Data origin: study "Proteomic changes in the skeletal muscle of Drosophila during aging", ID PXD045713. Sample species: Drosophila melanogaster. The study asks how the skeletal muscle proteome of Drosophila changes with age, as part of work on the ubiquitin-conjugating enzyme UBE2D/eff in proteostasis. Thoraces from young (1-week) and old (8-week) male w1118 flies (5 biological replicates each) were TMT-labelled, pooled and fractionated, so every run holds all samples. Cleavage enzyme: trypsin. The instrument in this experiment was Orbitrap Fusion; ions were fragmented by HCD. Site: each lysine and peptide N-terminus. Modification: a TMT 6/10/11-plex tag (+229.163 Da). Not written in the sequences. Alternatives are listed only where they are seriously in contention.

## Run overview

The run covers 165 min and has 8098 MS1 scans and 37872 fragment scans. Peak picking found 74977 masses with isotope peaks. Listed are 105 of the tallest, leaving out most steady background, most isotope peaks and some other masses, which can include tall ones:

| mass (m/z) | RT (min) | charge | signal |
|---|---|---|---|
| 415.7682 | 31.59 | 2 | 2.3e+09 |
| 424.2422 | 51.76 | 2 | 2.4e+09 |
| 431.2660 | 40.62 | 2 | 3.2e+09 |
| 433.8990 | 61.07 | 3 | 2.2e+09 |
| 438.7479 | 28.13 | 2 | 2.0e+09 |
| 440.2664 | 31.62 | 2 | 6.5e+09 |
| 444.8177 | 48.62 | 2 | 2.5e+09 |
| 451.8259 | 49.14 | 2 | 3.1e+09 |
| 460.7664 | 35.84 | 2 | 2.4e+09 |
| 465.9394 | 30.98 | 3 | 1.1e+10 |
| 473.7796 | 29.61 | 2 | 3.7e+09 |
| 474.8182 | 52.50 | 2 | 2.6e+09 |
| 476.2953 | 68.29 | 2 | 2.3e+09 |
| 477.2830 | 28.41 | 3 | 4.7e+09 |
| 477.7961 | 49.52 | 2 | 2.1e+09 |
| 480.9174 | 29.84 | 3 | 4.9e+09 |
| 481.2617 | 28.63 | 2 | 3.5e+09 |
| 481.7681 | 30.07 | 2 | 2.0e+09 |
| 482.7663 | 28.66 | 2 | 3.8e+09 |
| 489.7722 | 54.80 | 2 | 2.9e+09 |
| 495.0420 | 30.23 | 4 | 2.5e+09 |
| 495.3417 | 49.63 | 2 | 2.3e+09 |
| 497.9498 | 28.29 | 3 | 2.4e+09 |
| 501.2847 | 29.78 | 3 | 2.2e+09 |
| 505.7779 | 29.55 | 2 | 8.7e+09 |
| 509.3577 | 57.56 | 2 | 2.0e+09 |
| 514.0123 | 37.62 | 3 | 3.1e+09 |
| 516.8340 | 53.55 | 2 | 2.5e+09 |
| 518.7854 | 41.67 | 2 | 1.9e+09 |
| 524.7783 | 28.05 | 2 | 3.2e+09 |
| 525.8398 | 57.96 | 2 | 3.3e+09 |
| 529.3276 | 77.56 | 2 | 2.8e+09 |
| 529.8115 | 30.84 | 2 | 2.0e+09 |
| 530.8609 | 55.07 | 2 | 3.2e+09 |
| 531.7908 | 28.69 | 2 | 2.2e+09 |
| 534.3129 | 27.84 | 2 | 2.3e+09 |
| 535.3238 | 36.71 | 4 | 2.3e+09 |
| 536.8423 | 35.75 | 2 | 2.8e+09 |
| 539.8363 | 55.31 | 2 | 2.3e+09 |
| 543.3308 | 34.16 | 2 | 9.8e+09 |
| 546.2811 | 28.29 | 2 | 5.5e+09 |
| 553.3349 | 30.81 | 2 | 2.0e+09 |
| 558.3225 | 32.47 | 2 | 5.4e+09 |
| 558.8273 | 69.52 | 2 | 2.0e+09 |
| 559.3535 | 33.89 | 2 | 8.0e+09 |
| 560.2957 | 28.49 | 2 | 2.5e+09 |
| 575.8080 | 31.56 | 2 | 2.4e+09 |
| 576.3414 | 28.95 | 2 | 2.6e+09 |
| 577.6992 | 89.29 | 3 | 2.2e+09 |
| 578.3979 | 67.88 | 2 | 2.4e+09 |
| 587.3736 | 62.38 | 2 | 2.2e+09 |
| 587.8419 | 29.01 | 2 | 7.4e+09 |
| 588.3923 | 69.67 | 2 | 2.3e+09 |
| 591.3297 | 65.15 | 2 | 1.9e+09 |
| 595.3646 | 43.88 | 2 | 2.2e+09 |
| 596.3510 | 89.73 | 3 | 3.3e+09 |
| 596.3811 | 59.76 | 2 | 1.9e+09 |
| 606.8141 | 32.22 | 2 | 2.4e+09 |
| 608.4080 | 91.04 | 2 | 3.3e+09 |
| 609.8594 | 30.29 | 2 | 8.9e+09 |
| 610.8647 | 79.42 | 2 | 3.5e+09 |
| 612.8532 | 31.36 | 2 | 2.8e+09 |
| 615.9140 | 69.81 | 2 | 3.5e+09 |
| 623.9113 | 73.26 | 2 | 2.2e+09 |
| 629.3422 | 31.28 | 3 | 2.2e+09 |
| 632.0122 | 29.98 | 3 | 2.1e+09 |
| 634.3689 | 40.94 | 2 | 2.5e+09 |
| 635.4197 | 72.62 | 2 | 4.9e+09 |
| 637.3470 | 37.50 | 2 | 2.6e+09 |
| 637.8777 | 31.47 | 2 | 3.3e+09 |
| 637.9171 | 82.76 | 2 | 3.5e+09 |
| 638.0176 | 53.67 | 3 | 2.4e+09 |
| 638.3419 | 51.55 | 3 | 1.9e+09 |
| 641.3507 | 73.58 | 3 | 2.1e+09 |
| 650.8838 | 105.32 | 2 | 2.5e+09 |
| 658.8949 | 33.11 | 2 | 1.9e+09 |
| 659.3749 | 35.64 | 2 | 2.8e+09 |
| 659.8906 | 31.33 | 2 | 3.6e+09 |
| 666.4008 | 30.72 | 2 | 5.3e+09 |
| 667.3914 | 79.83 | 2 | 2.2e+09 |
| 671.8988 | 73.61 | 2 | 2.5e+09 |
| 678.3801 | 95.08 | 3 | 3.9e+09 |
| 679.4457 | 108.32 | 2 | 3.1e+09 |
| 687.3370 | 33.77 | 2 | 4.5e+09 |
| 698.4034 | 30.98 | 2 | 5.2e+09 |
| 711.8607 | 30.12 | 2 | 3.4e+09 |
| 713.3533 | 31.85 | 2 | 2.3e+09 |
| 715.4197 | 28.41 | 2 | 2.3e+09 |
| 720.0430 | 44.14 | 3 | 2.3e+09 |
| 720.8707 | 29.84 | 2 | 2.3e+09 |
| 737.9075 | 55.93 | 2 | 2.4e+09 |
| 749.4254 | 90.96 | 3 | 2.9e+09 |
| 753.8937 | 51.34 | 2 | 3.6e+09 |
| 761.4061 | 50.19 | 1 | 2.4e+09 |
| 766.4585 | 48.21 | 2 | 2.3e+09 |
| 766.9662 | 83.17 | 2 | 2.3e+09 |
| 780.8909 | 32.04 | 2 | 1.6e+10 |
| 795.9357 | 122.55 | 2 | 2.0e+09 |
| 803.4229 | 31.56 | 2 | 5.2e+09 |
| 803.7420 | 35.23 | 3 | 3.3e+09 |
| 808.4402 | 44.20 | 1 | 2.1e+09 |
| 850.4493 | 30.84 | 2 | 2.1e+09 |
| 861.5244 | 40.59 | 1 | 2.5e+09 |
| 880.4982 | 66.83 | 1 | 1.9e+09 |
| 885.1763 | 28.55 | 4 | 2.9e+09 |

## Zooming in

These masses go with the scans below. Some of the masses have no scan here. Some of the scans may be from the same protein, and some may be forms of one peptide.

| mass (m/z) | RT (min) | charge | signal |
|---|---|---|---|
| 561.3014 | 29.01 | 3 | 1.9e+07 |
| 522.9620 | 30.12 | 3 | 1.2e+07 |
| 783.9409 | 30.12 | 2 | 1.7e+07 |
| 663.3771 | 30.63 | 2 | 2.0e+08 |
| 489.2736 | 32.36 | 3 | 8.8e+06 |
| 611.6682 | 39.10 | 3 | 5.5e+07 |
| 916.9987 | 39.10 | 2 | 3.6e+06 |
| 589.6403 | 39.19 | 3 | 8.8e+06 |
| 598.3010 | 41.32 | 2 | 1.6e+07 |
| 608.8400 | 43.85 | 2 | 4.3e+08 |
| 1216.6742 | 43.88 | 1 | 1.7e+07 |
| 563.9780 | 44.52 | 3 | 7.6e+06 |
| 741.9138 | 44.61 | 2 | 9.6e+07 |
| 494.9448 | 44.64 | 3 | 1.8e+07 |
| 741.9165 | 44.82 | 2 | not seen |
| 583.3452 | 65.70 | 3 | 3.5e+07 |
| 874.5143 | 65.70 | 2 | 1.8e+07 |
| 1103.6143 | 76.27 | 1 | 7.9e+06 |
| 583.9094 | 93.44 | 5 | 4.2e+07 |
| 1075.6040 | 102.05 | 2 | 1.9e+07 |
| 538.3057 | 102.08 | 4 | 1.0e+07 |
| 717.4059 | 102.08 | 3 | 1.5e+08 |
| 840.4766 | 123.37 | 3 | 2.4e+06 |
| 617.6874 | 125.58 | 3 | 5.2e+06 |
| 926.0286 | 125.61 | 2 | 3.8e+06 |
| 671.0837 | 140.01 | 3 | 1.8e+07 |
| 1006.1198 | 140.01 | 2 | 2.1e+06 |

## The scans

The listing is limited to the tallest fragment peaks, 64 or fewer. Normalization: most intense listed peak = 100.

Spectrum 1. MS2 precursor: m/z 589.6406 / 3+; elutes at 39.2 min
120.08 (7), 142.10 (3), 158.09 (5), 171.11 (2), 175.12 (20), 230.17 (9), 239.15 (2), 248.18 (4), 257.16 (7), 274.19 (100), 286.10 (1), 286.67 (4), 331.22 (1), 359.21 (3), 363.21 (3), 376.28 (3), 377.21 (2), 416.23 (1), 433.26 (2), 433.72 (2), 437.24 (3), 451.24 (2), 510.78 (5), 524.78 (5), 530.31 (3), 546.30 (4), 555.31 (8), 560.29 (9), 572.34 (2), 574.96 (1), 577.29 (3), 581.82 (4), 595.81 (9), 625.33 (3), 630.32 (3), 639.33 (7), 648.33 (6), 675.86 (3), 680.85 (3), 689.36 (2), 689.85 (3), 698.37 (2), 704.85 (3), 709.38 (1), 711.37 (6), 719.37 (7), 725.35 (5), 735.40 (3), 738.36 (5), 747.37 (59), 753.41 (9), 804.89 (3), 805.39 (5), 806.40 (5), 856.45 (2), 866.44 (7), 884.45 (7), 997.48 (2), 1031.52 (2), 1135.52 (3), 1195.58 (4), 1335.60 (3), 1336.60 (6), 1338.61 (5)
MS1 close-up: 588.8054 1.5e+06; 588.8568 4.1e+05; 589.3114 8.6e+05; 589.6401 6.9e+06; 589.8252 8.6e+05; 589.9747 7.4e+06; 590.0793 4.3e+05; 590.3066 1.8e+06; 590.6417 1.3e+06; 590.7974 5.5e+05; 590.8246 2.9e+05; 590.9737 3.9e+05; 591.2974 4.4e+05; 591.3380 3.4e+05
Likeliest peptide: EGRPTMFAASTDVR - confident, 99%
Fragment matches:
* 120.08 = Imm-F
* 158.09 = y1-NH3
* 175.12 = y1
* 230.17 = tag ion
* 257.16 = y2-NH3
* 274.19 = y2
* 286.67 = b3(2+)
* 331.22 = a1
* 359.21 = b1
* 377.21 = b5-NH3(2+)
* 416.23 = b2
* 433.72 = y8(2+)
* 451.24 = b6(2+)
* 524.78 = b7(2+)
* 555.31 = b3-NH3
* 560.29 = b8(2+)
* 572.34 = b3
* 577.29 = y5
* 595.81 = b9(2+)
* 630.32 = y6-H2O
* 639.33 = b10(2+)
* 648.33 = y6
* 680.85 = b11-H2O(2+)
* 689.85 = b11(2+)
* 704.85 = y13(2+)
* 719.37 = y7
* 738.36 = b12-H2O(2+)
* 747.37 = b12(2+)
* 753.41 = b5-NH3
* 866.44 = y8
* 884.45 = b6-NH3
* 997.48 = y9
* 1031.52 = b7-NH3
* 1195.58 = y11

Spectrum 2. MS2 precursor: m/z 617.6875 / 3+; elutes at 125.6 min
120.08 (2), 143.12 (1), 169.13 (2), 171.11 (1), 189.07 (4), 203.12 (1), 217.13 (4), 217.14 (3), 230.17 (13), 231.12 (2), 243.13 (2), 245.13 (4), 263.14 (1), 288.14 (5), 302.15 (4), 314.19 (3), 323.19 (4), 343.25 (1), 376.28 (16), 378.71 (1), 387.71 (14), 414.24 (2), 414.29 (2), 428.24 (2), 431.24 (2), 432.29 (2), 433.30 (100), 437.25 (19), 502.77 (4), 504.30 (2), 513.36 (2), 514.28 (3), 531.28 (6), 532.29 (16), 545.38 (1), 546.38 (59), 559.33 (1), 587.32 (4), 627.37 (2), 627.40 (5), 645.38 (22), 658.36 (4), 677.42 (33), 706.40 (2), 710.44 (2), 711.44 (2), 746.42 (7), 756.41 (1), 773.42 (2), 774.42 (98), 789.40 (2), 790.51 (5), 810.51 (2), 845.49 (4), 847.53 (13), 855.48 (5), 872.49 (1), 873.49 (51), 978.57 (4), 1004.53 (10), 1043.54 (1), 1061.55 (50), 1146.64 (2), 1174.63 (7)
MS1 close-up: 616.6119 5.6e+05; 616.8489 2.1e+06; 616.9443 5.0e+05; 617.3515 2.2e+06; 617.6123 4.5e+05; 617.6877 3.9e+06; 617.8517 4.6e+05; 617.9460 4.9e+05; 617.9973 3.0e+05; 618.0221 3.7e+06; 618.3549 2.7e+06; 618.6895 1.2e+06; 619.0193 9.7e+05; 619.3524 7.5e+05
Likeliest peptide: SGGTLEVMGLMLGK - confident, 99%
Fragment matches:
* 143.12 = internal-GL-CO
* 171.11 = internal-GL
* 189.07 = internal-MG
* 203.12 = internal-VM-CO
* 230.17 = tag ion
* 231.12 = internal-VM
* 243.13 = internal-LE
* 288.14 = internal-VMG
* 302.15 = internal-MGL
* 376.28 = y1
* 431.24 = b3
* 433.30 = y2
* 504.30 = a4
* 514.28 = b4-H2O
* 532.29 = b4
* 546.38 = y3
* 627.37 = b5-H2O
* 645.38 = b5
* 677.42 = y4
* 746.42 = a6
* 756.41 = b6-H2O
* 774.42 = b6
* 790.51 = y5
* 845.49 = a7
* 847.53 = y6
* 855.48 = b7-H2O
* 873.49 = b7
* 978.57 = y7
* 1004.53 = b8
* 1043.54 = b9-H2O
* 1061.55 = b9
* 1146.64 = a10
* 1174.63 = b10

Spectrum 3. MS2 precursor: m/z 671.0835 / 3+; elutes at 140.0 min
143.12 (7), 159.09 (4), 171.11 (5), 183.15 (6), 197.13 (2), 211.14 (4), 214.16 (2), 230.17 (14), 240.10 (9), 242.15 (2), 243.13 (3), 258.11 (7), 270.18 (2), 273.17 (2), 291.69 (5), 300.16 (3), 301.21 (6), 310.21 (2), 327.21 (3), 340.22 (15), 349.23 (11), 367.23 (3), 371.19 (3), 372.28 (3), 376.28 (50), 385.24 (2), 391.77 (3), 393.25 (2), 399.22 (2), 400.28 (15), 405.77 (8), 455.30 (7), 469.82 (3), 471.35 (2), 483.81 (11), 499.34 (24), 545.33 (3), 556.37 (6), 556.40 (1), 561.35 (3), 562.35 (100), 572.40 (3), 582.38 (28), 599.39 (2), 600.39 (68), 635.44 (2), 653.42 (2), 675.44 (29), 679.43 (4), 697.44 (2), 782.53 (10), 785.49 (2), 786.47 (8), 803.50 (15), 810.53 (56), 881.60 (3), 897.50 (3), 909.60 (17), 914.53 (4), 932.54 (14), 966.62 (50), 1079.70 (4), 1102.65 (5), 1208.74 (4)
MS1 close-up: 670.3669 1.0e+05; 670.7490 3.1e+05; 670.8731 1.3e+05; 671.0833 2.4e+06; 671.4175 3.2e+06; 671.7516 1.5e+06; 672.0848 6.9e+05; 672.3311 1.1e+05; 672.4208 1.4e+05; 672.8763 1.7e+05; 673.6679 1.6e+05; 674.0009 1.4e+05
Likeliest peptide: AVVTPIVGIEQLWK - confident, 99%
Fragment matches:
* 143.12 = internal-GI-CO
* 159.09 = Imm-W
* 171.11 = internal-GI
* 183.15 = internal-PI-CO
* 211.14 = internal-PI
* 214.16 = internal-QL-CO
* 230.17 = tag ion
* 240.10 = internal-EQ-H2O
* 242.15 = internal-QL
* 243.13 = internal-IE
* 258.11 = internal-EQ
* 270.18 = internal-IVG
* 273.17 = y2-NH3(2+)
* 300.16 = internal-GIE
* 301.21 = b1
* 310.21 = internal-PIV
* 367.23 = internal-PIVG
* 371.19 = internal-IEQ
* 372.28 = a2
* 376.28 = y1
* 399.22 = internal-VGIE
* 400.28 = b2
* 471.35 = a3
* 499.34 = b3
* 545.33 = y2-NH3
* 562.35 = y2
* 572.40 = a4
* 582.38 = b4-H2O
* 600.39 = b4
* 675.44 = y3
* 679.43 = b5-H2O
* 697.44 = b5
* 782.53 = a6
* 785.49 = y4-H2O
* 786.47 = y4-NH3
* 803.50 = y4
* 810.53 = b6
* 881.60 = a7
* 909.60 = b7
* 914.53 = y5-H2O
* 932.54 = y5
* 966.62 = b8
* 1079.70 = b9
* 1102.65 = y7
* 1208.74 = b10

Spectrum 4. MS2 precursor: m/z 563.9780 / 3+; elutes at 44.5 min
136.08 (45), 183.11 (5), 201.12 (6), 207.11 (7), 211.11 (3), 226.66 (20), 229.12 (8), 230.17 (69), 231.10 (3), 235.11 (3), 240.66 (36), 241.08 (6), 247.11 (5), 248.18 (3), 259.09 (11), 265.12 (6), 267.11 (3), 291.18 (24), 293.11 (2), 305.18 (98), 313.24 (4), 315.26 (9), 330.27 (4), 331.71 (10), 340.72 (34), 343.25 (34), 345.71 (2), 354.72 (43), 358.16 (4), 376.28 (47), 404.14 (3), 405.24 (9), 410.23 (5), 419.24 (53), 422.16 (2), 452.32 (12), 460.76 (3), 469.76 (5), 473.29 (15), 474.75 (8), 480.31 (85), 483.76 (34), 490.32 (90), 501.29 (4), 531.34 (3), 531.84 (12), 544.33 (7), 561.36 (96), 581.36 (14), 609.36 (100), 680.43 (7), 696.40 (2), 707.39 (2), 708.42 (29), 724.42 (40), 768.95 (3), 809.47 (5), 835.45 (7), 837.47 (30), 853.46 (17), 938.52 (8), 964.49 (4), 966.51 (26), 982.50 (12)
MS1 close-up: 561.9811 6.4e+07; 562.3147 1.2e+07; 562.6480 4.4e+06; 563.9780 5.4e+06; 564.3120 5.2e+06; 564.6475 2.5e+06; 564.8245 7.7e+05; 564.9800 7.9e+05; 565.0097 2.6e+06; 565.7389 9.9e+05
Likeliest peptide: LHEVEEYANK - confident, 99%
Fragment matches:
* 136.08 = Imm-Y
* 201.12 = internal-EV-CO
* 207.11 = internal-YA-CO
* 211.11 = internal-EV-H2O
* 229.12 = internal-EV
* 230.17 = tag ion
* 231.10 = internal-EE-CO
* 235.11 = internal-YA
* 240.66 = b2(2+)
* 241.08 = internal-EE-H2O
* 259.09 = internal-EE
* 265.12 = internal-EY-CO
* 267.11 = internal-HE
* 293.11 = internal-EY
* 305.18 = b3(2+)
* 315.26 = a1
* 343.25 = b1
* 345.71 = b4-H2O(2+)
* 354.72 = b4(2+)
* 358.16 = internal-EVE
* 376.28 = y1
* 404.14 = internal-EEY-H2O
* 410.23 = b5-H2O(2+)
* 419.24 = b5(2+)
* 422.16 = internal-EEY
* 452.32 = a2
* 473.29 = y2-NH3
* 474.75 = b6-H2O(2+)
* 480.31 = b2
* 483.76 = b6(2+)
* 490.32 = y2
* 544.33 = y3-NH3
* 561.36 = y3
* 581.36 = a3
* 609.36 = b3
* 680.43 = a4
* 707.39 = y4-NH3
* 708.42 = b4
* 724.42 = y4
* 809.47 = a5
* 835.45 = y5-H2O
* 837.47 = b5
* 853.46 = y5
* 938.52 = a6
* 964.49 = y6-H2O
* 966.51 = b6
* 982.50 = y6

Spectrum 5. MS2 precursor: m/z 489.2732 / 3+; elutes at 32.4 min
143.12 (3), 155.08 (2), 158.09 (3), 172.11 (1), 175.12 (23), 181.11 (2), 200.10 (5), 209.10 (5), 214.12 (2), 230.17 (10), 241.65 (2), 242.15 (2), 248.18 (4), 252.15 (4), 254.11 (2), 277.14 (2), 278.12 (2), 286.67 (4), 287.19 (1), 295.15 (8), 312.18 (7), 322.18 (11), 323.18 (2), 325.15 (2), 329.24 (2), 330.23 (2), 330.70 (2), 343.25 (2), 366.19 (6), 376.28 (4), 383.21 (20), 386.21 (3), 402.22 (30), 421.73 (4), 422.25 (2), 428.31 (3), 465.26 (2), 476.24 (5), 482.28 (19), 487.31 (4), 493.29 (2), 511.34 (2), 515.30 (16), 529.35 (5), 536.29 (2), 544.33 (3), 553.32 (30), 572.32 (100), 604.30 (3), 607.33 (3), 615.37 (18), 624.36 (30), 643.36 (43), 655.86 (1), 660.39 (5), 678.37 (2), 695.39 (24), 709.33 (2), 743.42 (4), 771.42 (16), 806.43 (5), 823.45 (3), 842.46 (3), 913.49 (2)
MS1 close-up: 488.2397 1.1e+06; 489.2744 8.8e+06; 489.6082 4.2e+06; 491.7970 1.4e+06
Likeliest peptide: GDLGAQAAAVAHR - confident, 99%
Fragment matches:
* 158.09 = y1-NH3
* 172.11 = internal-AQ-CO
* 175.12 = y1
* 181.11 = internal-AH-CO
* 200.10 = internal-AQ
* 209.10 = internal-AH
* 214.12 = internal-AAA
* 230.17 = tag ion
* 241.65 = y4(2+)
* 242.15 = internal-LGA
* 287.19 = b1
* 295.15 = y2-NH3
* 312.18 = y2
* 366.19 = y3-NH3
* 383.21 = y3
* 402.22 = b2
* 465.26 = y4-NH3
* 482.28 = y4
* 487.31 = a3
* 515.30 = b3
* 536.29 = y5-NH3
* 544.33 = a4
* 553.32 = y5
* 572.32 = b4
* 607.33 = y6-NH3
* 615.37 = a5
* 624.36 = y6
* 643.36 = b5
* 678.37 = y7-NH3
* 695.39 = y7
* 743.42 = a6
* 771.42 = b6
* 806.43 = y8-NH3
* 823.45 = y8
* 842.46 = b7
* 913.49 = b8

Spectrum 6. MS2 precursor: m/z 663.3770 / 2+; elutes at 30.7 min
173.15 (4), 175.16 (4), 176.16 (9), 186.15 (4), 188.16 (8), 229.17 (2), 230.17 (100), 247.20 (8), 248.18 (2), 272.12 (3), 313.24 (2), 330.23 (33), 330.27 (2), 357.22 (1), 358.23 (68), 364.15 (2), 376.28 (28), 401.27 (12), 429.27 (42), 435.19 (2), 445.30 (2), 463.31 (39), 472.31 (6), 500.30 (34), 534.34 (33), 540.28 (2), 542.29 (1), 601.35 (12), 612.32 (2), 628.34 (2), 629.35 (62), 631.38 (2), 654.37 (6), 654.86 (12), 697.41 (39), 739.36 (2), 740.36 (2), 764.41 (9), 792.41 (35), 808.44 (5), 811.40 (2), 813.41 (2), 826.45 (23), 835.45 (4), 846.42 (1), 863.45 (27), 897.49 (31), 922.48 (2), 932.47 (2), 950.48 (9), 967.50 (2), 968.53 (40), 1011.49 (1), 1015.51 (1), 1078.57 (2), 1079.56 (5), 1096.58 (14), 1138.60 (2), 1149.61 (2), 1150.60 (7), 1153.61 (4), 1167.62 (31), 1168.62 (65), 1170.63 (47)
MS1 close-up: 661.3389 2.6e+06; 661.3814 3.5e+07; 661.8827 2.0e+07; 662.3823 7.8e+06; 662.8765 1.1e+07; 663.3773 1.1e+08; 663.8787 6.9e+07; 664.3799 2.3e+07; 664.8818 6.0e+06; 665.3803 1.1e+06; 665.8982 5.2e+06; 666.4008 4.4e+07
Likeliest peptide: QAAEYASK - confident, 99%
Fragment matches:
* 230.17 = tag ion
* 272.12 = internal-AAE
* 330.23 = a1
* 358.23 = b1
* 364.15 = internal-AEY
* 376.28 = y1
* 401.27 = a2
* 429.27 = b2
* 435.19 = internal-AAEY
* 445.30 = y2-H2O
* 463.31 = y2
* 472.31 = a3
* 500.30 = b3
* 534.34 = y3
* 601.35 = a4
* 612.32 = b4-NH3
* 629.35 = b4
* 654.37 = precursor-H2O(2+)
* 654.86 = precursor-NH3(2+)
* 697.41 = y4
* 764.41 = a5
* 792.41 = b5
* 808.44 = y5-H2O
* 826.45 = y5
* 835.45 = a6
* 846.42 = b6-NH3
* 863.45 = b6
* 897.49 = y6
* 922.48 = a7
* 932.47 = b7-H2O
* 950.48 = b7
* 968.53 = y7

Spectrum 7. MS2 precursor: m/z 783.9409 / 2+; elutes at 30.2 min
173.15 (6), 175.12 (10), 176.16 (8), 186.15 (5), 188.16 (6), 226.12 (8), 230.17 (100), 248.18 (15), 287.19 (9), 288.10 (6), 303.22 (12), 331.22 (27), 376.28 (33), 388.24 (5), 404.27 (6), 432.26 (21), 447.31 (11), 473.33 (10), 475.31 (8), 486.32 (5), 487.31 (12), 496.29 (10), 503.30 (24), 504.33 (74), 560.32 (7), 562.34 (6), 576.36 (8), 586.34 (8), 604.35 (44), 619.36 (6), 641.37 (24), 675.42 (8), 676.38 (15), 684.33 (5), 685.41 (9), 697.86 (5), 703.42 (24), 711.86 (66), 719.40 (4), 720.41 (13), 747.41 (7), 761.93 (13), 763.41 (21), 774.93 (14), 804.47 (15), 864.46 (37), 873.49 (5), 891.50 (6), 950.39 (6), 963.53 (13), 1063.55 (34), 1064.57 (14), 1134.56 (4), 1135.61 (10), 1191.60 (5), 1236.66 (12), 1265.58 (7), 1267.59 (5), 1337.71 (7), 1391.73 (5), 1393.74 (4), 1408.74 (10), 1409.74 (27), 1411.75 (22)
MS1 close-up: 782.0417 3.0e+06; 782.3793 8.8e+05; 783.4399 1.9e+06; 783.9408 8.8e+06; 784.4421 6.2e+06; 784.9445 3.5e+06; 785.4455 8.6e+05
Likeliest peptide: TTATVTSGDQK - confident, 99%
Fragment matches:
* 230.17 = tag ion
* 303.22 = a1
* 331.22 = b1
* 376.28 = y1
* 404.27 = a2
* 432.26 = b2
* 475.31 = a3
* 486.32 = y2-H2O
* 487.31 = y2-NH3
* 503.30 = b3
* 504.33 = y2
* 576.36 = a4
* 586.34 = b4-H2O
* 604.35 = b4
* 619.36 = y3
* 675.42 = a5
* 676.38 = y4
* 685.41 = b5-H2O
* 703.42 = b5
* 763.41 = y5
* 774.93 = precursor-H2O(2+)
* 804.47 = b6
* 864.46 = y6
* 873.49 = b7-H2O
* 891.50 = b7
* 963.53 = y7
* 1063.55 = b9
* 1064.57 = y8
* 1135.61 = y9
* 1191.60 = b10
* 1236.66 = y10

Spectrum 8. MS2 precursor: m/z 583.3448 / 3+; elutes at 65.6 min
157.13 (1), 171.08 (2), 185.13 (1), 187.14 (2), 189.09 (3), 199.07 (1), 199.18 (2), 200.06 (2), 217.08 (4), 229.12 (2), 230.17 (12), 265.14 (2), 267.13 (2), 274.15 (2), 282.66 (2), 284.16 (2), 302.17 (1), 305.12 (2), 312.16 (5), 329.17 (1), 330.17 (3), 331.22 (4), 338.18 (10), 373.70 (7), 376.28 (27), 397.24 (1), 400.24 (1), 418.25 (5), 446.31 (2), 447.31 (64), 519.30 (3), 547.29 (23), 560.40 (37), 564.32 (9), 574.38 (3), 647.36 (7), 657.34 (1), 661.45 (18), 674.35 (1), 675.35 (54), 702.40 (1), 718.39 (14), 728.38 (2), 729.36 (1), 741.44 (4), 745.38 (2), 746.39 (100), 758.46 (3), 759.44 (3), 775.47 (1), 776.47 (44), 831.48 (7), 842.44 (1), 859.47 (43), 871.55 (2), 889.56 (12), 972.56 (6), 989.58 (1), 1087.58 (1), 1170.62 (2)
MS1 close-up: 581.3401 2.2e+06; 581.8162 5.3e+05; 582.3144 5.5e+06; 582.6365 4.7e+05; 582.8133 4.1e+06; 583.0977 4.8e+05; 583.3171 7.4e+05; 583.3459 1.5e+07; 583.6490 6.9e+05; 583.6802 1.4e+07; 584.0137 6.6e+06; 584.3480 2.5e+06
Likeliest peptide: TSEQALLDTIAK - confident, 99%
Fragment matches:
* 157.13 = internal-AL-CO
* 185.13 = internal-AL
* 189.09 = internal-SE-CO
* 199.07 = internal-SE-H2O
* 217.08 = internal-SE
* 229.12 = internal-LD
* 230.17 = tag ion
* 312.16 = internal-LDT-H2O
* 330.17 = internal-LDT
* 331.22 = b1
* 376.28 = y1
* 400.24 = b2-H2O
* 418.25 = b2
* 447.31 = y2
* 519.30 = a3
* 547.29 = b3
* 560.40 = y3
* 647.36 = a4
* 657.34 = b4-H2O
* 661.45 = y4
* 675.35 = b4
* 718.39 = a5
* 728.38 = b5-H2O
* 729.36 = b5-NH3
* 746.39 = b5
* 758.46 = y5-H2O
* 759.44 = y5-NH3
* 776.47 = y5
* 831.48 = a6
* 842.44 = b6-NH3
* 859.47 = b6
* 871.55 = y6-H2O
* 889.56 = y6
* 972.56 = b7
* 1087.58 = b8
* 1170.62 = b9-H2O

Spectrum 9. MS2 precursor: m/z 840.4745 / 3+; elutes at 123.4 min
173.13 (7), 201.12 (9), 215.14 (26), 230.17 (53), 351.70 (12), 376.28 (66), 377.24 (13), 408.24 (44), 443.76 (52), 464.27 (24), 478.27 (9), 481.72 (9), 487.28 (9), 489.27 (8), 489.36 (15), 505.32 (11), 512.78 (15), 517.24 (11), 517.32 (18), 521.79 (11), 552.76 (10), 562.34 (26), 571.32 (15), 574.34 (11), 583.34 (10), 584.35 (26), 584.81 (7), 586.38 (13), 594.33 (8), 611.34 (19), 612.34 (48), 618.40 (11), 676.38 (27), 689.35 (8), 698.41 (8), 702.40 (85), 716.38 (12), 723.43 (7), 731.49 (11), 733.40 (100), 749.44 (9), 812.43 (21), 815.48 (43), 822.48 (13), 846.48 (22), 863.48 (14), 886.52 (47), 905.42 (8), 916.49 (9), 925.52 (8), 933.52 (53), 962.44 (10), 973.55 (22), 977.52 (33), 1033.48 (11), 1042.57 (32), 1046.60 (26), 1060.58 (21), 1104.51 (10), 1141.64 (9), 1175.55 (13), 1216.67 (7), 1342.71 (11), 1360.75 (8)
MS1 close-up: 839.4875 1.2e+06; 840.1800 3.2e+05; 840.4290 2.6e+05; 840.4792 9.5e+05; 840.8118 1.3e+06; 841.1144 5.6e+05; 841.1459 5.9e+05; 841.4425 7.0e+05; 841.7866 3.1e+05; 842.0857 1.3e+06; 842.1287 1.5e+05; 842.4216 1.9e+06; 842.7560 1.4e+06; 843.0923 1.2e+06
Likeliest peptide: SSIGQLASSVGGSLLSIGNGEK - confident, 99%
Fragment matches:
* 173.13 = internal-SI-CO
* 201.12 = internal-SI
* 230.17 = tag ion
* 376.28 = y1
* 505.32 = y2
* 517.32 = b3
* 562.34 = y3
* 574.34 = b4
* 676.38 = y4
* 702.40 = b5
* 716.38 = y5-NH3
* 733.40 = y5
* 815.48 = b6
* 846.48 = y6
* 886.52 = b7
* 916.49 = y7-NH3
* 933.52 = y7
* 973.55 = b8
* 1042.57 = b9-H2O
* 1046.60 = y8
* 1060.58 = b9
* 1141.64 = b10-H2O
* 1216.67 = b11
* 1342.71 = b13-H2O

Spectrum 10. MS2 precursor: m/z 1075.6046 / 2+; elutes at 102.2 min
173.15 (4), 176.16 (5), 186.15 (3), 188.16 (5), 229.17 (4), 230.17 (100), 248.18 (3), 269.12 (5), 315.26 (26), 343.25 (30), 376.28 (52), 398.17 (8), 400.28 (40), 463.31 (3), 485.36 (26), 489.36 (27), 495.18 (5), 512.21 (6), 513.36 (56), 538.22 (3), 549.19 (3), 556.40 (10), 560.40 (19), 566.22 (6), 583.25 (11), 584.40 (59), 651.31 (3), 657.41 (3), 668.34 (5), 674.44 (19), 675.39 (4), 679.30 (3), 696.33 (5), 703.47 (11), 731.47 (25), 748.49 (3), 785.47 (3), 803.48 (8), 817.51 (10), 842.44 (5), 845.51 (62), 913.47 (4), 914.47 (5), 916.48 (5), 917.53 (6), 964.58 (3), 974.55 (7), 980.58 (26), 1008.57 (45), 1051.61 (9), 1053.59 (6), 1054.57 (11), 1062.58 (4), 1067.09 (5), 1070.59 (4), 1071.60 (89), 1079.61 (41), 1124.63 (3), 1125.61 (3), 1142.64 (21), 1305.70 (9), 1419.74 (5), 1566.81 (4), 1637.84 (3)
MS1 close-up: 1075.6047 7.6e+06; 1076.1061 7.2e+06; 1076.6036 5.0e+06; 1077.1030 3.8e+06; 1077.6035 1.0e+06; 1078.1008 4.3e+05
Likeliest peptide: IGLAFNYAPGNENALK - confident, 99%
Fragment matches:
* 230.17 = tag ion
* 269.12 = internal-PGN
* 315.26 = a1
* 343.25 = b1
* 376.28 = y1
* 398.17 = internal-PGNE
* 400.28 = b2
* 485.36 = a3
* 489.36 = y2
* 512.21 = internal-PGNEN
* 513.36 = b3
* 556.40 = a4
* 560.40 = y3
* 583.25 = internal-PGNENA
* 584.40 = b4
* 657.41 = y4-NH3
* 674.44 = y4
* 703.47 = a5
* 731.47 = b5
* 785.47 = y5-H2O
* 803.48 = y5
* 817.51 = a6
* 845.51 = b6
* 917.53 = y6
* 974.55 = y7
* 980.58 = a7
* 1008.57 = b7
* 1051.61 = a8
* 1053.59 = y8-H2O
* 1054.57 = y8-NH3
* 1062.58 = b8-NH3
* 1067.09 = precursor-NH3(2+)
* 1071.60 = y8
* 1079.61 = b8
* 1124.63 = y9-H2O
* 1125.61 = y9-NH3
* 1142.64 = y9
* 1305.70 = y10
* 1419.74 = y11
* 1566.81 = y12
* 1637.84 = y13

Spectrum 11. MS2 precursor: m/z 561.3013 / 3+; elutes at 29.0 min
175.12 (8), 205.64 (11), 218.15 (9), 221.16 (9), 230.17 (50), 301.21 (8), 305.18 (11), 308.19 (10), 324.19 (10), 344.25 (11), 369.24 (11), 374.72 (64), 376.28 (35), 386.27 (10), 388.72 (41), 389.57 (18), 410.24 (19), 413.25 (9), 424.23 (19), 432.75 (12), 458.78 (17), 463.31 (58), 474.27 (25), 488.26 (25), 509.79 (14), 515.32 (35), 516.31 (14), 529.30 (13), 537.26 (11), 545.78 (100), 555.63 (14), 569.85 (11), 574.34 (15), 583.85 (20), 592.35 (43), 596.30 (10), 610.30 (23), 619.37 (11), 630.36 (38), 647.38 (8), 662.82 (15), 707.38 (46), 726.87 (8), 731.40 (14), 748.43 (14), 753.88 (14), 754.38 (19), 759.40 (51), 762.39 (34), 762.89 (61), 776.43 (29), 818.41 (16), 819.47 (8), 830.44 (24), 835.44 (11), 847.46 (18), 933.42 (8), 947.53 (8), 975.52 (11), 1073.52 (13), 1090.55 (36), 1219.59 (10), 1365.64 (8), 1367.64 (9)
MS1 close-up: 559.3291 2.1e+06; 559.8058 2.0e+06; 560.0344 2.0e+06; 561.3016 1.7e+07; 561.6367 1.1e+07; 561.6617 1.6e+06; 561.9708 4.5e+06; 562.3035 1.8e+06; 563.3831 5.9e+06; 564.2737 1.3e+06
Likeliest peptide: RFNEAQDESK - confident, 99%
Fragment matches:
* 230.17 = tag ion
* 324.19 = b3(2+)
* 376.28 = y1
* 386.27 = b1
* 388.72 = b4(2+)
* 424.23 = b5(2+)
* 463.31 = y2
* 488.26 = b6(2+)
* 516.31 = b2-NH3
* 537.26 = b7-NH3(2+)
* 545.78 = b7(2+)
* 555.63 = precursor-NH3(3+)
* 574.34 = y3-H2O
* 592.35 = y3
* 610.30 = b8(2+)
* 630.36 = b3-NH3
* 647.38 = b3
* 707.38 = y4
* 748.43 = a4
* 759.40 = b4-NH3
* 776.43 = b4
* 818.41 = y5-NH3
* 819.47 = a5
* 830.44 = b5-NH3
* 835.44 = y5
* 847.46 = b5
* 947.53 = a6
* 975.52 = b6
* 1073.52 = b7-NH3
* 1090.55 = b7
* 1219.59 = b8

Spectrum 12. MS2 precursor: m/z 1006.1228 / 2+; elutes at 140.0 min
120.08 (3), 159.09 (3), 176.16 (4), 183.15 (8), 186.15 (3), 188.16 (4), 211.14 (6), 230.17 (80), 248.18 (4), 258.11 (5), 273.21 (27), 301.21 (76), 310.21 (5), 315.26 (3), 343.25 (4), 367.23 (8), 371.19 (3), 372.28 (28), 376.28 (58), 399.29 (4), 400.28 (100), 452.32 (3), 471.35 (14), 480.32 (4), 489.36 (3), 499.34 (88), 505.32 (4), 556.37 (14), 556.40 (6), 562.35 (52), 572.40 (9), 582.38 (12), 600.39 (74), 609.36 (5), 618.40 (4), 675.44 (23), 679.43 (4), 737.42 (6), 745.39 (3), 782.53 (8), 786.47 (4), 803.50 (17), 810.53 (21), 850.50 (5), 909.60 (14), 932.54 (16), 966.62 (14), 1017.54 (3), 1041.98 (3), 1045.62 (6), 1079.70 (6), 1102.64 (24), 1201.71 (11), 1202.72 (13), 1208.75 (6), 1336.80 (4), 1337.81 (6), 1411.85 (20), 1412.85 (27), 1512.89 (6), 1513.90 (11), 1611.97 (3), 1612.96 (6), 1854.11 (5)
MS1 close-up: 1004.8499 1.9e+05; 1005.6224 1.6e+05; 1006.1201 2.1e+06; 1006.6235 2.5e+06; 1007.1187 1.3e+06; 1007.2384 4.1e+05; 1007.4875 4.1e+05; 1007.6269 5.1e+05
Same neutral mass as scan 3, at another charge and at about the same time. The peaks in common include scan 3's b9, b10, y1, y2, y3, y4, y5 and y7.
Likeliest peptide: AVVTPIVGIEQLWK - confident, 99%
Fragment matches:
* 159.09 = Imm-W
* 183.15 = internal-PI-CO
* 211.14 = internal-PI
* 230.17 = tag ion
* 258.11 = internal-EQ
* 273.21 = a1
* 301.21 = b1
* 310.21 = internal-PIV
* 367.23 = internal-PIVG
* 371.19 = internal-IEQ
* 372.28 = a2
* 376.28 = y1
* 400.28 = b2
* 471.35 = a3
* 480.32 = internal-PIVGI
* 499.34 = b3
* 562.35 = y2
* 572.40 = a4
* 582.38 = b4-H2O
* 600.39 = b4
* 609.36 = internal-PIVGIE
* 675.44 = y3
* 679.43 = b5-H2O
* 782.53 = a6
* 786.47 = y4-NH3
* 803.50 = y4
* 810.53 = b6
* 909.60 = b7
* 932.54 = y5
* 966.62 = b8
* 1045.62 = y6
* 1079.70 = b9
* 1102.64 = y7
* 1201.71 = y8
* 1202.72 = y8 iso1
* 1208.75 = b10
* 1336.80 = b11
* 1337.81 = b11 iso1
* 1411.85 = y10
* 1412.85 = y10 iso1
* 1512.89 = y11
* 1513.90 = y11 iso1
* 1611.97 = y12

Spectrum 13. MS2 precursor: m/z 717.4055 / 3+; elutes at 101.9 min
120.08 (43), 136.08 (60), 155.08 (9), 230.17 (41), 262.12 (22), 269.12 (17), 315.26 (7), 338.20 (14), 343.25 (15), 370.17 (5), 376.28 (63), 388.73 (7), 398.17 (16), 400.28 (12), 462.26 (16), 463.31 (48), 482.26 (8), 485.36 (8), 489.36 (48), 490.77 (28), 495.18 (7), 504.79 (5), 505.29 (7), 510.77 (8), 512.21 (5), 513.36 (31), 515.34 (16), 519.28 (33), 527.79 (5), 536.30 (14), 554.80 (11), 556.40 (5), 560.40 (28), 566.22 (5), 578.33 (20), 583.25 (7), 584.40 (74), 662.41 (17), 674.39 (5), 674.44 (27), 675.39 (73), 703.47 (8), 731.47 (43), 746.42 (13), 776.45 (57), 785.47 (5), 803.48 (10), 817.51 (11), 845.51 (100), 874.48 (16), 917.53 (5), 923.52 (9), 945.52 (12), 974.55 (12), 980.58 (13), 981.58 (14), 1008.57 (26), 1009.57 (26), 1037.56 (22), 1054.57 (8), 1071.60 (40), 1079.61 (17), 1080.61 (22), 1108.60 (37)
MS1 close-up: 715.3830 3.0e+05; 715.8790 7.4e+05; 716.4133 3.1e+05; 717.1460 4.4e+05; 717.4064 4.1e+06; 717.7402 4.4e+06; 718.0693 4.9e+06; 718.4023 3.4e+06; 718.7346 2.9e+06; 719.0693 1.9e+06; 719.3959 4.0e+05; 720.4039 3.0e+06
The same neutral mass as scan 10, at another charge and at about the same time. Recurring here: scan 10's y1, y2, y3, y4, y5, y6, y7 and y8.
Likeliest peptide: IGLAFNYAPGNENALK - confident, 99%
Fragment matches:
* 120.08 = Imm-F
* 136.08 = Imm-Y
* 155.08 = internal-PG
* 230.17 = tag ion
* 262.12 = internal-FN
* 269.12 = internal-PGN
* 315.26 = a1
* 343.25 = b1
* 376.28 = y1
* 398.17 = internal-PGNE
* 400.28 = b2
* 485.36 = a3
* 489.36 = y2
* 512.21 = internal-PGNEN
* 513.36 = b3
* 527.79 = y8-NH3(2+)
* 536.30 = y8(2+)
* 556.40 = a4
* 560.40 = y3
* 583.25 = internal-PGNENA
* 584.40 = b4
* 674.44 = y4
* 703.47 = a5
* 731.47 = b5
* 785.47 = y5-H2O
* 803.48 = y5
* 817.51 = a6
* 845.51 = b6
* 917.53 = y6
* 974.55 = y7
* 1008.57 = b7
* 1009.57 = b7 iso1
* 1054.57 = y8-NH3
* 1071.60 = y8
* 1079.61 = b8
* 1080.61 = b8 iso1

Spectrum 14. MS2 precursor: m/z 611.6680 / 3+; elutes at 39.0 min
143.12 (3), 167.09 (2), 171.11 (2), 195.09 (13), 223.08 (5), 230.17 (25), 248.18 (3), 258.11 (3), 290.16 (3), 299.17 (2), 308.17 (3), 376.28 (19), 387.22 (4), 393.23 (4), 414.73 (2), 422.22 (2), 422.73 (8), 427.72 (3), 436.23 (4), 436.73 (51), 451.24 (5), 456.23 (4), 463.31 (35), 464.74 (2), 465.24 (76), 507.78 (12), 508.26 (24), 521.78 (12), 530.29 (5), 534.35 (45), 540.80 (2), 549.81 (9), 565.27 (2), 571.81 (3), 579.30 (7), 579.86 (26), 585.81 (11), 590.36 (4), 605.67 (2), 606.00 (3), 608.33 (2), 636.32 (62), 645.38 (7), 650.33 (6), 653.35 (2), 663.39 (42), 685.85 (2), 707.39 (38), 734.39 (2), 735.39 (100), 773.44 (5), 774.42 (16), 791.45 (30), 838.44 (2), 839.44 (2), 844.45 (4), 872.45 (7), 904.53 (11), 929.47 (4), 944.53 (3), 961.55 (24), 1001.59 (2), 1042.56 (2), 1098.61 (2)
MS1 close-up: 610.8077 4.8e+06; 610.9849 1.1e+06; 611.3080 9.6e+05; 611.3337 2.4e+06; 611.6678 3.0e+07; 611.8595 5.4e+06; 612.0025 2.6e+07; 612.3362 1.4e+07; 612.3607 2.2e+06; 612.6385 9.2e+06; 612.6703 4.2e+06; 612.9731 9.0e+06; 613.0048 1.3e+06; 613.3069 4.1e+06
Likeliest peptide: YDAGVHGLQEASK - confident, 99%
Fragment matches:
* 143.12 = internal-GL-CO
* 167.09 = internal-HG-CO
* 171.11 = internal-GL
* 195.09 = internal-HG
* 230.17 = tag ion
* 258.11 = internal-QE
* 299.17 = internal-GLQ
* 308.17 = internal-HGL
* 376.28 = y1
* 387.22 = y5-H2O(2+)
* 393.23 = b1
* 427.72 = b6-H2O(2+)
* 436.23 = internal-HGLQ
* 436.73 = b6(2+)
* 456.23 = b7-H2O(2+)
* 463.31 = y2
* 465.24 = b7(2+)
* 508.26 = b2
* 521.78 = b8(2+)
* 534.35 = y3
* 540.80 = y8-H2O(2+)
* 549.81 = y8(2+)
* 579.30 = b3
* 585.81 = b9(2+)
* 605.67 = precursor-H2O(3+)
* 606.00 = precursor-NH3(3+)
* 608.33 = a4
* 636.32 = b4
* 645.38 = y4-H2O
* 650.33 = b10(2+)
* 663.39 = y4
* 685.85 = b11(2+)
* 707.39 = a5
* 735.39 = b5
* 773.44 = y5-H2O
* 774.42 = y5-NH3
* 791.45 = y5
* 844.45 = a6
* 872.45 = b6
* 904.53 = y6
* 929.47 = b7
* 944.53 = y7-NH3
* 961.55 = y7
* 1042.56 = b8
* 1098.61 = y8

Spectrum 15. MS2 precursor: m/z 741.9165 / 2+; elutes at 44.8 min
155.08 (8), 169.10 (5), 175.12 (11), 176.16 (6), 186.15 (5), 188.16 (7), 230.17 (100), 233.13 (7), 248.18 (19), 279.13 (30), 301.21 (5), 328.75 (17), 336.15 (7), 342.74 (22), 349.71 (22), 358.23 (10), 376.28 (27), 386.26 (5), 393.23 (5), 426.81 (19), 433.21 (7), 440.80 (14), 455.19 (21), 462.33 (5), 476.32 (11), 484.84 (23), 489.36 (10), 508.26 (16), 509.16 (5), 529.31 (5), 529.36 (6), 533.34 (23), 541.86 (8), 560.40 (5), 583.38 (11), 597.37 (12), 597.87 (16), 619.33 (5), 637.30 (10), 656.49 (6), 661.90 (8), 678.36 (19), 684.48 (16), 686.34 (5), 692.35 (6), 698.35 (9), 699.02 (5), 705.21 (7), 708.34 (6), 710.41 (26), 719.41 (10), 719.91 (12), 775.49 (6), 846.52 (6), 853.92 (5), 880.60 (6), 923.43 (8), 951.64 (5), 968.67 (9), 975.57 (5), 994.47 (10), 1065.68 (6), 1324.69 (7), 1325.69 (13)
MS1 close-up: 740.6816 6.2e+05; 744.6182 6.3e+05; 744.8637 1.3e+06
Likeliest peptide: YDEATNALK - probable, 90%
Fragment matches:
* 230.17 = tag ion
* 376.28 = y1
* 393.23 = b1
* 489.36 = y2
* 508.26 = b2
* 560.40 = y3
* 637.30 = b3
* 708.34 = b4
* 775.49 = y5
* 846.52 = y6
* 923.43 = b6
* 975.57 = y7
* 994.47 = b7

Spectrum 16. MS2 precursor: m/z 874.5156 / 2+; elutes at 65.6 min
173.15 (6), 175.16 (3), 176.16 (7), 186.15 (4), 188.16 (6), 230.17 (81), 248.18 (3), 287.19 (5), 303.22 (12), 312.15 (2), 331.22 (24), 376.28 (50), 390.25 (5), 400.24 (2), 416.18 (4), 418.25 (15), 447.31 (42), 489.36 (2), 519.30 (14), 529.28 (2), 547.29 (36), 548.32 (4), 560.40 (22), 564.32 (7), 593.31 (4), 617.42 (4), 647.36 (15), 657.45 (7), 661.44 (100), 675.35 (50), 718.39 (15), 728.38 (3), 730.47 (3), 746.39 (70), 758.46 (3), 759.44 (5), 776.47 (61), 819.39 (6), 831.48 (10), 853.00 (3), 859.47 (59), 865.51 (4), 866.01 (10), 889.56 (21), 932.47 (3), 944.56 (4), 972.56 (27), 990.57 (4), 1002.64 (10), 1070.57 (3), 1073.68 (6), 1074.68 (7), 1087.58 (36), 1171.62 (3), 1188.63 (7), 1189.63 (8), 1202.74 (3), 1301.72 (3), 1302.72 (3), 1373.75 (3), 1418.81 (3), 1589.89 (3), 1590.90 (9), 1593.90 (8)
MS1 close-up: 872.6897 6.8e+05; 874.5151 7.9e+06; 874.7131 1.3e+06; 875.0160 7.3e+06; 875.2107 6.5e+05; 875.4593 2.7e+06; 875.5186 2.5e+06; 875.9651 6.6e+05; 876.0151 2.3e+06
Same neutral mass as scan 8, at another charge and at about the same time. The peaks in common include scan 8's b7, b8, y1, y2, y3, y4, y5 and y6.
Likeliest peptide: TSEQALLDTIAK - confident, 99%
Fragment matches:
* 230.17 = tag ion
* 303.22 = a1
* 331.22 = b1
* 376.28 = y1
* 390.25 = a2
* 400.24 = b2-H2O
* 416.18 = internal-SEQA
* 418.25 = b2
* 447.31 = y2
* 519.30 = a3
* 529.28 = b3-H2O
* 547.29 = b3
* 560.40 = y3
* 647.36 = a4
* 661.44 = y4
* 675.35 = b4
* 718.39 = a5
* 728.38 = b5-H2O
* 746.39 = b5
* 758.46 = y5-H2O
* 759.44 = y5-NH3
* 776.47 = y5
* 831.48 = a6
* 859.47 = b6
* 865.51 = precursor-H2O(2+)
* 889.56 = y6
* 944.56 = a7
* 972.56 = b7
* 1002.64 = y7
* 1073.68 = y8
* 1074.68 = y8 iso1
* 1087.58 = b8
* 1188.63 = b9
* 1189.63 = b9 iso1
* 1301.72 = b10
* 1302.72 = b10 iso1

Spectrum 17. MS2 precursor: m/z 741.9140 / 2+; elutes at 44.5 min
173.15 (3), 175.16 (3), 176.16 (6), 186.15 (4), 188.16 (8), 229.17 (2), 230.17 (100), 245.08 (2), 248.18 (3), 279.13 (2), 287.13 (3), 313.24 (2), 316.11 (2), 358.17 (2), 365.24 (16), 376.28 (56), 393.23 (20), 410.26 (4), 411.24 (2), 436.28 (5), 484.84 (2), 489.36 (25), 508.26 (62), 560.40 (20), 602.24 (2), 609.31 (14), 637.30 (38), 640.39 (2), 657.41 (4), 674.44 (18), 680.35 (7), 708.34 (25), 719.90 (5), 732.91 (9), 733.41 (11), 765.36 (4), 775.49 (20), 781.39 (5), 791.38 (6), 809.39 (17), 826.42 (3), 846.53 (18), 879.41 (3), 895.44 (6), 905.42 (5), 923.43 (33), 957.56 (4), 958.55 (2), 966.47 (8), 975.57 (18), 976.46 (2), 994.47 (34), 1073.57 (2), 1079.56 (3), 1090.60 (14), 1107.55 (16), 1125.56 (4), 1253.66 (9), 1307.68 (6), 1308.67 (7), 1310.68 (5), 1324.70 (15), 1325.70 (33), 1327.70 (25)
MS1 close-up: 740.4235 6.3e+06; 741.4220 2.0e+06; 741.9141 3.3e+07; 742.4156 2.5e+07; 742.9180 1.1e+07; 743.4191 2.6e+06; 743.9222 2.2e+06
The same precursor as scan 15 and at about the same time. The peaks in common include scan 15's b6, b7, y1, y2, y3, y5, y6 and y7.
Likeliest peptide: YDEATNALK - confident, 99%
Fragment matches:
* 230.17 = tag ion
* 245.08 = internal-DE
* 287.13 = internal-ATN
* 316.11 = internal-DEA
* 358.17 = internal-ATNA
* 365.24 = a1
* 376.28 = y1
* 393.23 = b1
* 489.36 = y2
* 508.26 = b2
* 560.40 = y3
* 609.31 = a3
* 637.30 = b3
* 657.41 = y4-NH3
* 674.44 = y4
* 680.35 = a4
* 708.34 = b4
* 732.91 = precursor-H2O(2+)
* 733.41 = precursor-NH3(2+)
* 775.49 = y5
* 781.39 = a5
* 791.38 = b5-H2O
* 809.39 = b5
* 846.53 = y6
* 895.44 = a6
* 905.42 = b6-H2O
* 923.43 = b6
* 957.56 = y7-H2O
* 958.55 = y7-NH3
* 966.47 = a7
* 975.57 = y7
* 976.46 = b7-H2O
* 994.47 = b7
* 1073.57 = y8-NH3
* 1079.56 = a8
* 1090.60 = y8
* 1107.55 = b8

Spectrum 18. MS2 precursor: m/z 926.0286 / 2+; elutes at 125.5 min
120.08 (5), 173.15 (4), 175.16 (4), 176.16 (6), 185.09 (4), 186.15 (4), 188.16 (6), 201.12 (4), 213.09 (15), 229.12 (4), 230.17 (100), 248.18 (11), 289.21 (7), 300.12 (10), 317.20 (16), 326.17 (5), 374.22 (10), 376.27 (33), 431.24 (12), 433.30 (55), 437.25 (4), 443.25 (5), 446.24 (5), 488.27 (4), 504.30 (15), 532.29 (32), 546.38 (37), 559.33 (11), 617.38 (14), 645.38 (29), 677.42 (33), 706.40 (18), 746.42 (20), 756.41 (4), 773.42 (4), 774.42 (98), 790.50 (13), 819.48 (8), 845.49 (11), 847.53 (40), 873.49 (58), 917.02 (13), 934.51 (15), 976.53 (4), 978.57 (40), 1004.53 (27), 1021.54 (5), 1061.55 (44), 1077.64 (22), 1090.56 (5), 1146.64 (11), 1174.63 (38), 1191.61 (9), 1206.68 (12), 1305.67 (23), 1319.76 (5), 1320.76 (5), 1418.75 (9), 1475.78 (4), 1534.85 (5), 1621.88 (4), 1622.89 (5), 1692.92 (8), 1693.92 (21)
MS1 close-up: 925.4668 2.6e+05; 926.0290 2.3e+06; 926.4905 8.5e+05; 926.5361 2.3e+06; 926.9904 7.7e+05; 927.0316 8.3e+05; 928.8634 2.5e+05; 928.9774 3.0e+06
Same neutral mass as scan 2, in a different charge state and at about the same time. Recurring here: scan 2's b10, y1, y2, y3, y4, y5, y6 and y7.
Likeliest peptide: SGGTLEVMGLMLGK - confident, 99%
Fragment matches:
* 201.12 = internal-EV-CO
* 229.12 = internal-EV
* 230.17 = tag ion
* 289.21 = a1
* 317.20 = b1
* 374.22 = b2
* 376.27 = y1
* 431.24 = b3
* 433.30 = y2
* 443.25 = internal-TLEV
* 504.30 = a4
* 532.29 = b4
* 546.38 = y3
* 617.38 = a5
* 645.38 = b5
* 677.42 = y4
* 746.42 = a6
* 756.41 = b6-H2O
* 774.42 = b6
* 790.50 = y5
* 845.49 = a7
* 847.53 = y6
* 873.49 = b7
* 917.02 = precursor-H2O(2+)
* 976.53 = a8
* 978.57 = y7
* 1004.53 = b8
* 1061.55 = b9
* 1077.64 = y8
* 1146.64 = a10
* 1174.63 = b10
* 1206.68 = y9
* 1305.67 = b11
* 1319.76 = y10
* 1320.76 = y10 iso1
* 1418.75 = b12
* 1475.78 = b13
* 1534.85 = y13

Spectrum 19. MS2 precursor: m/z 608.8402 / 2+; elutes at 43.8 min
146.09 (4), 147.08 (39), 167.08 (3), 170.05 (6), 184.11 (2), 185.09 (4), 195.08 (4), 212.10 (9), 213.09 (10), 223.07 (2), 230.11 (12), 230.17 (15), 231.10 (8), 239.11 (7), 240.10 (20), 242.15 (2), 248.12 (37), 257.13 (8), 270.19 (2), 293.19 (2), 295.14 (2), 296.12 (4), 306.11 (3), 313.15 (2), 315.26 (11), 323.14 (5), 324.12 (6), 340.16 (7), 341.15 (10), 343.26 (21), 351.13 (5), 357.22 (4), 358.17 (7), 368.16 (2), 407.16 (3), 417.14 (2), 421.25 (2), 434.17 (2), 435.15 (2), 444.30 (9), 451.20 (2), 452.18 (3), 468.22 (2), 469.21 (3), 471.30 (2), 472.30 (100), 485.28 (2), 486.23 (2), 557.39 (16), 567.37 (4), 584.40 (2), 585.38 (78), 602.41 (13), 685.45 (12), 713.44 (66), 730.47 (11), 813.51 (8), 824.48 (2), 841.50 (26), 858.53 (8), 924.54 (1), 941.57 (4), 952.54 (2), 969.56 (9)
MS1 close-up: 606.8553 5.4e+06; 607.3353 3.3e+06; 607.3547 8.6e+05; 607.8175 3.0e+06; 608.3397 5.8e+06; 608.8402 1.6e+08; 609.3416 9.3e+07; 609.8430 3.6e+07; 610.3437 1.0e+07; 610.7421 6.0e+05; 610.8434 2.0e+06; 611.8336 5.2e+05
Likeliest peptide: IEIQQQTQ - confident, 99%
Fragment matches:
* 147.08 = y1
* 230.11 = y2-H2O
* 230.17 = tag ion
* 231.10 = y2-NH3
* 242.15 = internal-IQ
* 248.12 = y2
* 257.13 = internal-QQ
* 315.26 = a1
* 343.26 = b1
* 358.17 = y3-H2O
* 444.30 = a2
* 472.30 = b2
* 486.23 = y4-H2O
* 557.39 = a3
* 567.37 = b3-H2O
* 585.38 = b3
* 685.45 = a4
* 713.44 = b4
* 813.51 = a5
* 824.48 = b5-NH3
* 841.50 = b5
* 941.57 = a6
* 952.54 = b6-NH3
* 969.56 = b6

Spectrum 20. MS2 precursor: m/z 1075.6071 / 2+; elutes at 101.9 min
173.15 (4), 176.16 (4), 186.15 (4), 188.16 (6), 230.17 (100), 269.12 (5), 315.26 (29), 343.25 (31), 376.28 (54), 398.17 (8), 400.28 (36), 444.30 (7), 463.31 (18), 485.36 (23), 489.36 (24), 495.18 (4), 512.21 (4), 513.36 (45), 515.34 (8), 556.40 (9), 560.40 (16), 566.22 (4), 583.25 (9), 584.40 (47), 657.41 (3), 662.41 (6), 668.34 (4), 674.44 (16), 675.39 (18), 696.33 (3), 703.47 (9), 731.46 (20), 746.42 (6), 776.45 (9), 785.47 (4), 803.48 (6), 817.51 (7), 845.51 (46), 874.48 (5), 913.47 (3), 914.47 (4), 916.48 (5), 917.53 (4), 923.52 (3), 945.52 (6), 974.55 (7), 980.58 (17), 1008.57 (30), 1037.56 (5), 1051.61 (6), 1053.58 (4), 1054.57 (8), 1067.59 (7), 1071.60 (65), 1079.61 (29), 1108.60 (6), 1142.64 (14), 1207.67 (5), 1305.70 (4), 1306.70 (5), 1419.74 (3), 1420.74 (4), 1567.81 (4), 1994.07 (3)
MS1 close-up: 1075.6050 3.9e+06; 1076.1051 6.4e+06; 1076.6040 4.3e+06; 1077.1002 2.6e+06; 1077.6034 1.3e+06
The same neutral mass as scan 13, at another charge and at about the same time. Recurring here: scan 13's y1, y2, y3, y4, y5, y6, y7 and y8.
Likeliest peptide: IGLAFNYAPGNENALK - confident, 99%
Fragment matches:
* 230.17 = tag ion
* 269.12 = internal-PGN
* 315.26 = a1
* 343.25 = b1
* 376.28 = y1
* 398.17 = internal-PGNE
* 400.28 = b2
* 485.36 = a3
* 489.36 = y2
* 512.21 = internal-PGNEN
* 513.36 = b3
* 556.40 = a4
* 560.40 = y3
* 583.25 = internal-PGNENA
* 584.40 = b4
* 657.41 = y4-NH3
* 674.44 = y4
* 703.47 = a5
* 731.46 = b5
* 785.47 = y5-H2O
* 803.48 = y5
* 817.51 = a6
* 845.51 = b6
* 917.53 = y6
* 974.55 = y7
* 980.58 = a7
* 1008.57 = b7
* 1051.61 = a8
* 1053.58 = y8-H2O
* 1054.57 = y8-NH3
* 1071.60 = y8
* 1079.61 = b8
* 1142.64 = y9
* 1305.70 = y10
* 1306.70 = y10 iso1
* 1419.74 = y11
* 1420.74 = y11 iso1

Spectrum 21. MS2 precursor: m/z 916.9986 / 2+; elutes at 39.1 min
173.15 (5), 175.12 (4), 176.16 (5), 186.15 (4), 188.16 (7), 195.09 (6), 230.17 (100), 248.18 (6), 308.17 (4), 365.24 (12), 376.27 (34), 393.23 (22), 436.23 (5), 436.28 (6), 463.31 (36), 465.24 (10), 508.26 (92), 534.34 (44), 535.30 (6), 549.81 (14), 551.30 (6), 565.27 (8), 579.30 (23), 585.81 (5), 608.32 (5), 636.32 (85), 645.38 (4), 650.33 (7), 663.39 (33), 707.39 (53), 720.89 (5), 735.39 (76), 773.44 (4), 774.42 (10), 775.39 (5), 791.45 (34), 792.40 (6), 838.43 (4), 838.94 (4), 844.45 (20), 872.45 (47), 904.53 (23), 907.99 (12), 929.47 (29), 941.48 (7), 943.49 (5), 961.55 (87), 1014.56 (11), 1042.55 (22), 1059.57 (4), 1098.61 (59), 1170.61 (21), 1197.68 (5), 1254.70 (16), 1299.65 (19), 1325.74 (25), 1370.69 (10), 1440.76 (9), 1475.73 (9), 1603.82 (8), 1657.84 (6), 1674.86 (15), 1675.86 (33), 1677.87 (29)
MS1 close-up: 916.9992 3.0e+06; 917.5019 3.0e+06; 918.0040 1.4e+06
The same neutral mass as scan 14, at another charge and at about the same time. Recurring here: scan 14's y2, y3, y4, y5, y6, y7, y8 and y8(2+).
Likeliest peptide: YDAGVHGLQEASK - confident, 99%
Fragment matches:
* 195.09 = internal-HG
* 230.17 = tag ion
* 308.17 = internal-HGL
* 365.24 = a1
* 376.27 = y1
* 393.23 = b1
* 436.23 = internal-HGLQ
* 463.31 = y2
* 465.24 = b7(2+)
* 508.26 = b2
* 534.34 = y3
* 549.81 = y8(2+)
* 551.30 = a3
* 579.30 = b3
* 585.81 = b9(2+)
* 608.32 = a4
* 636.32 = b4
* 645.38 = y4-H2O
* 650.33 = b10(2+)
* 663.39 = y4
* 707.39 = a5
* 720.89 = y12(2+)
* 735.39 = b5
* 773.44 = y5-H2O
* 774.42 = y5-NH3
* 791.45 = y5
* 844.45 = a6
* 872.45 = b6
* 904.53 = y6
* 907.99 = precursor-H2O(2+)
* 929.47 = b7
* 961.55 = y7
* 1014.56 = a8
* 1042.55 = b8
* 1098.61 = y8
* 1170.61 = b9
* 1197.68 = y9
* 1254.70 = y10
* 1299.65 = b10
* 1325.74 = y11
* 1370.69 = b11
* 1440.76 = y12

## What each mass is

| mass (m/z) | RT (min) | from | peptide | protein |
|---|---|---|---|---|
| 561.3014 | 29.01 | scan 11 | RFNEAQDESK | blw |
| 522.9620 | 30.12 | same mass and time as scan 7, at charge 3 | TTATVTSGDQK | a variant or close relative of cora |
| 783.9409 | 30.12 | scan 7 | TTATVTSGDQK | a variant or close relative of cora |
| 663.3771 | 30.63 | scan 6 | QAAEYASK | gammaSnap1 |
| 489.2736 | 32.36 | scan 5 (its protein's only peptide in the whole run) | GDLGAQAAAVAHR | FI17948p1 (Q9VY15) (rests on one peptide) |
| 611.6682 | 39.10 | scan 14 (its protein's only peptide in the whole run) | YDAGVHGLQEASK | Usp7 (rests on one peptide) |
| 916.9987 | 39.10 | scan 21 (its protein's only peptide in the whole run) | YDAGVHGLQEASK | Usp7 (rests on one peptide) |
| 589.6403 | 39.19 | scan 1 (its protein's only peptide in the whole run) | EGRPTMFAASTDVR | Faf2 (rests on one peptide) |
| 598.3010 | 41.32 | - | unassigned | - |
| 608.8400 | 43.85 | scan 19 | IEIQQQTQ | cora |
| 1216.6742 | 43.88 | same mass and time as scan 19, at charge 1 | IEIQQQTQ | cora |
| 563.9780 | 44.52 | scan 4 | LHEVEEYANK | gammaSnap1 |
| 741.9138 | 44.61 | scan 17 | YDEATNALK | gammaSnap1 |
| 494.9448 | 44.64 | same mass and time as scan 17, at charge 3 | YDEATNALK | gammaSnap1 |
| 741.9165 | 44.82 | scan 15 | YDEATNALK | gammaSnap1 |
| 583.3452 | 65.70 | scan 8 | TSEQALLDTIAK | blw |
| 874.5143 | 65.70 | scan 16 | TSEQALLDTIAK | blw |
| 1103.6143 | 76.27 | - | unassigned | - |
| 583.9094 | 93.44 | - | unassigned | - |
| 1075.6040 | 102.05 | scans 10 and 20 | IGLAFNYAPGNENALK | cora |
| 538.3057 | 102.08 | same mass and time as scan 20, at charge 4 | IGLAFNYAPGNENALK | cora |
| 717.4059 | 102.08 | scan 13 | IGLAFNYAPGNENALK | cora |
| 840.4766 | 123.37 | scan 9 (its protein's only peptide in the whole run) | SSIGQLASSVGGSLLSIGNGEK | Rip11 (rests on one peptide) |
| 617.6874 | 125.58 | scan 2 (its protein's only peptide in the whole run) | SGGTLEVMGLMLGK | CSN5 (rests on one peptide) |
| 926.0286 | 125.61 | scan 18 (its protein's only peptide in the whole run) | SGGTLEVMGLMLGK | CSN5 (rests on one peptide) |
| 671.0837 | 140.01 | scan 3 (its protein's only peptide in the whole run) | AVVTPIVGIEQLWK | su(f) (rests on one peptide) |
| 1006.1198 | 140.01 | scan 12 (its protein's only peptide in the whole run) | AVVTPIVGIEQLWK | su(f) (rests on one peptide) |

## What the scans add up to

- Scans 4, 6, 15 and 17: 3 peptides of Gamma-soluble NSF attachment protein (gammaSnap1, Q9U6R9). These scans cover residues 94-103, 155-162 and 173-181 of its 302 residues.
- Scans 7, 10, 13, 19 and 20: 3 peptides of Protein 4.1 homolog (cora, Q9V8R9) or of its close relatives.
- Scans 8, 11 and 16: 2 peptides of ATP synthase subunit alpha, mitochondrial (blw, P35381). These scans cover residues 230-239 and 516-527 of its 552 residues.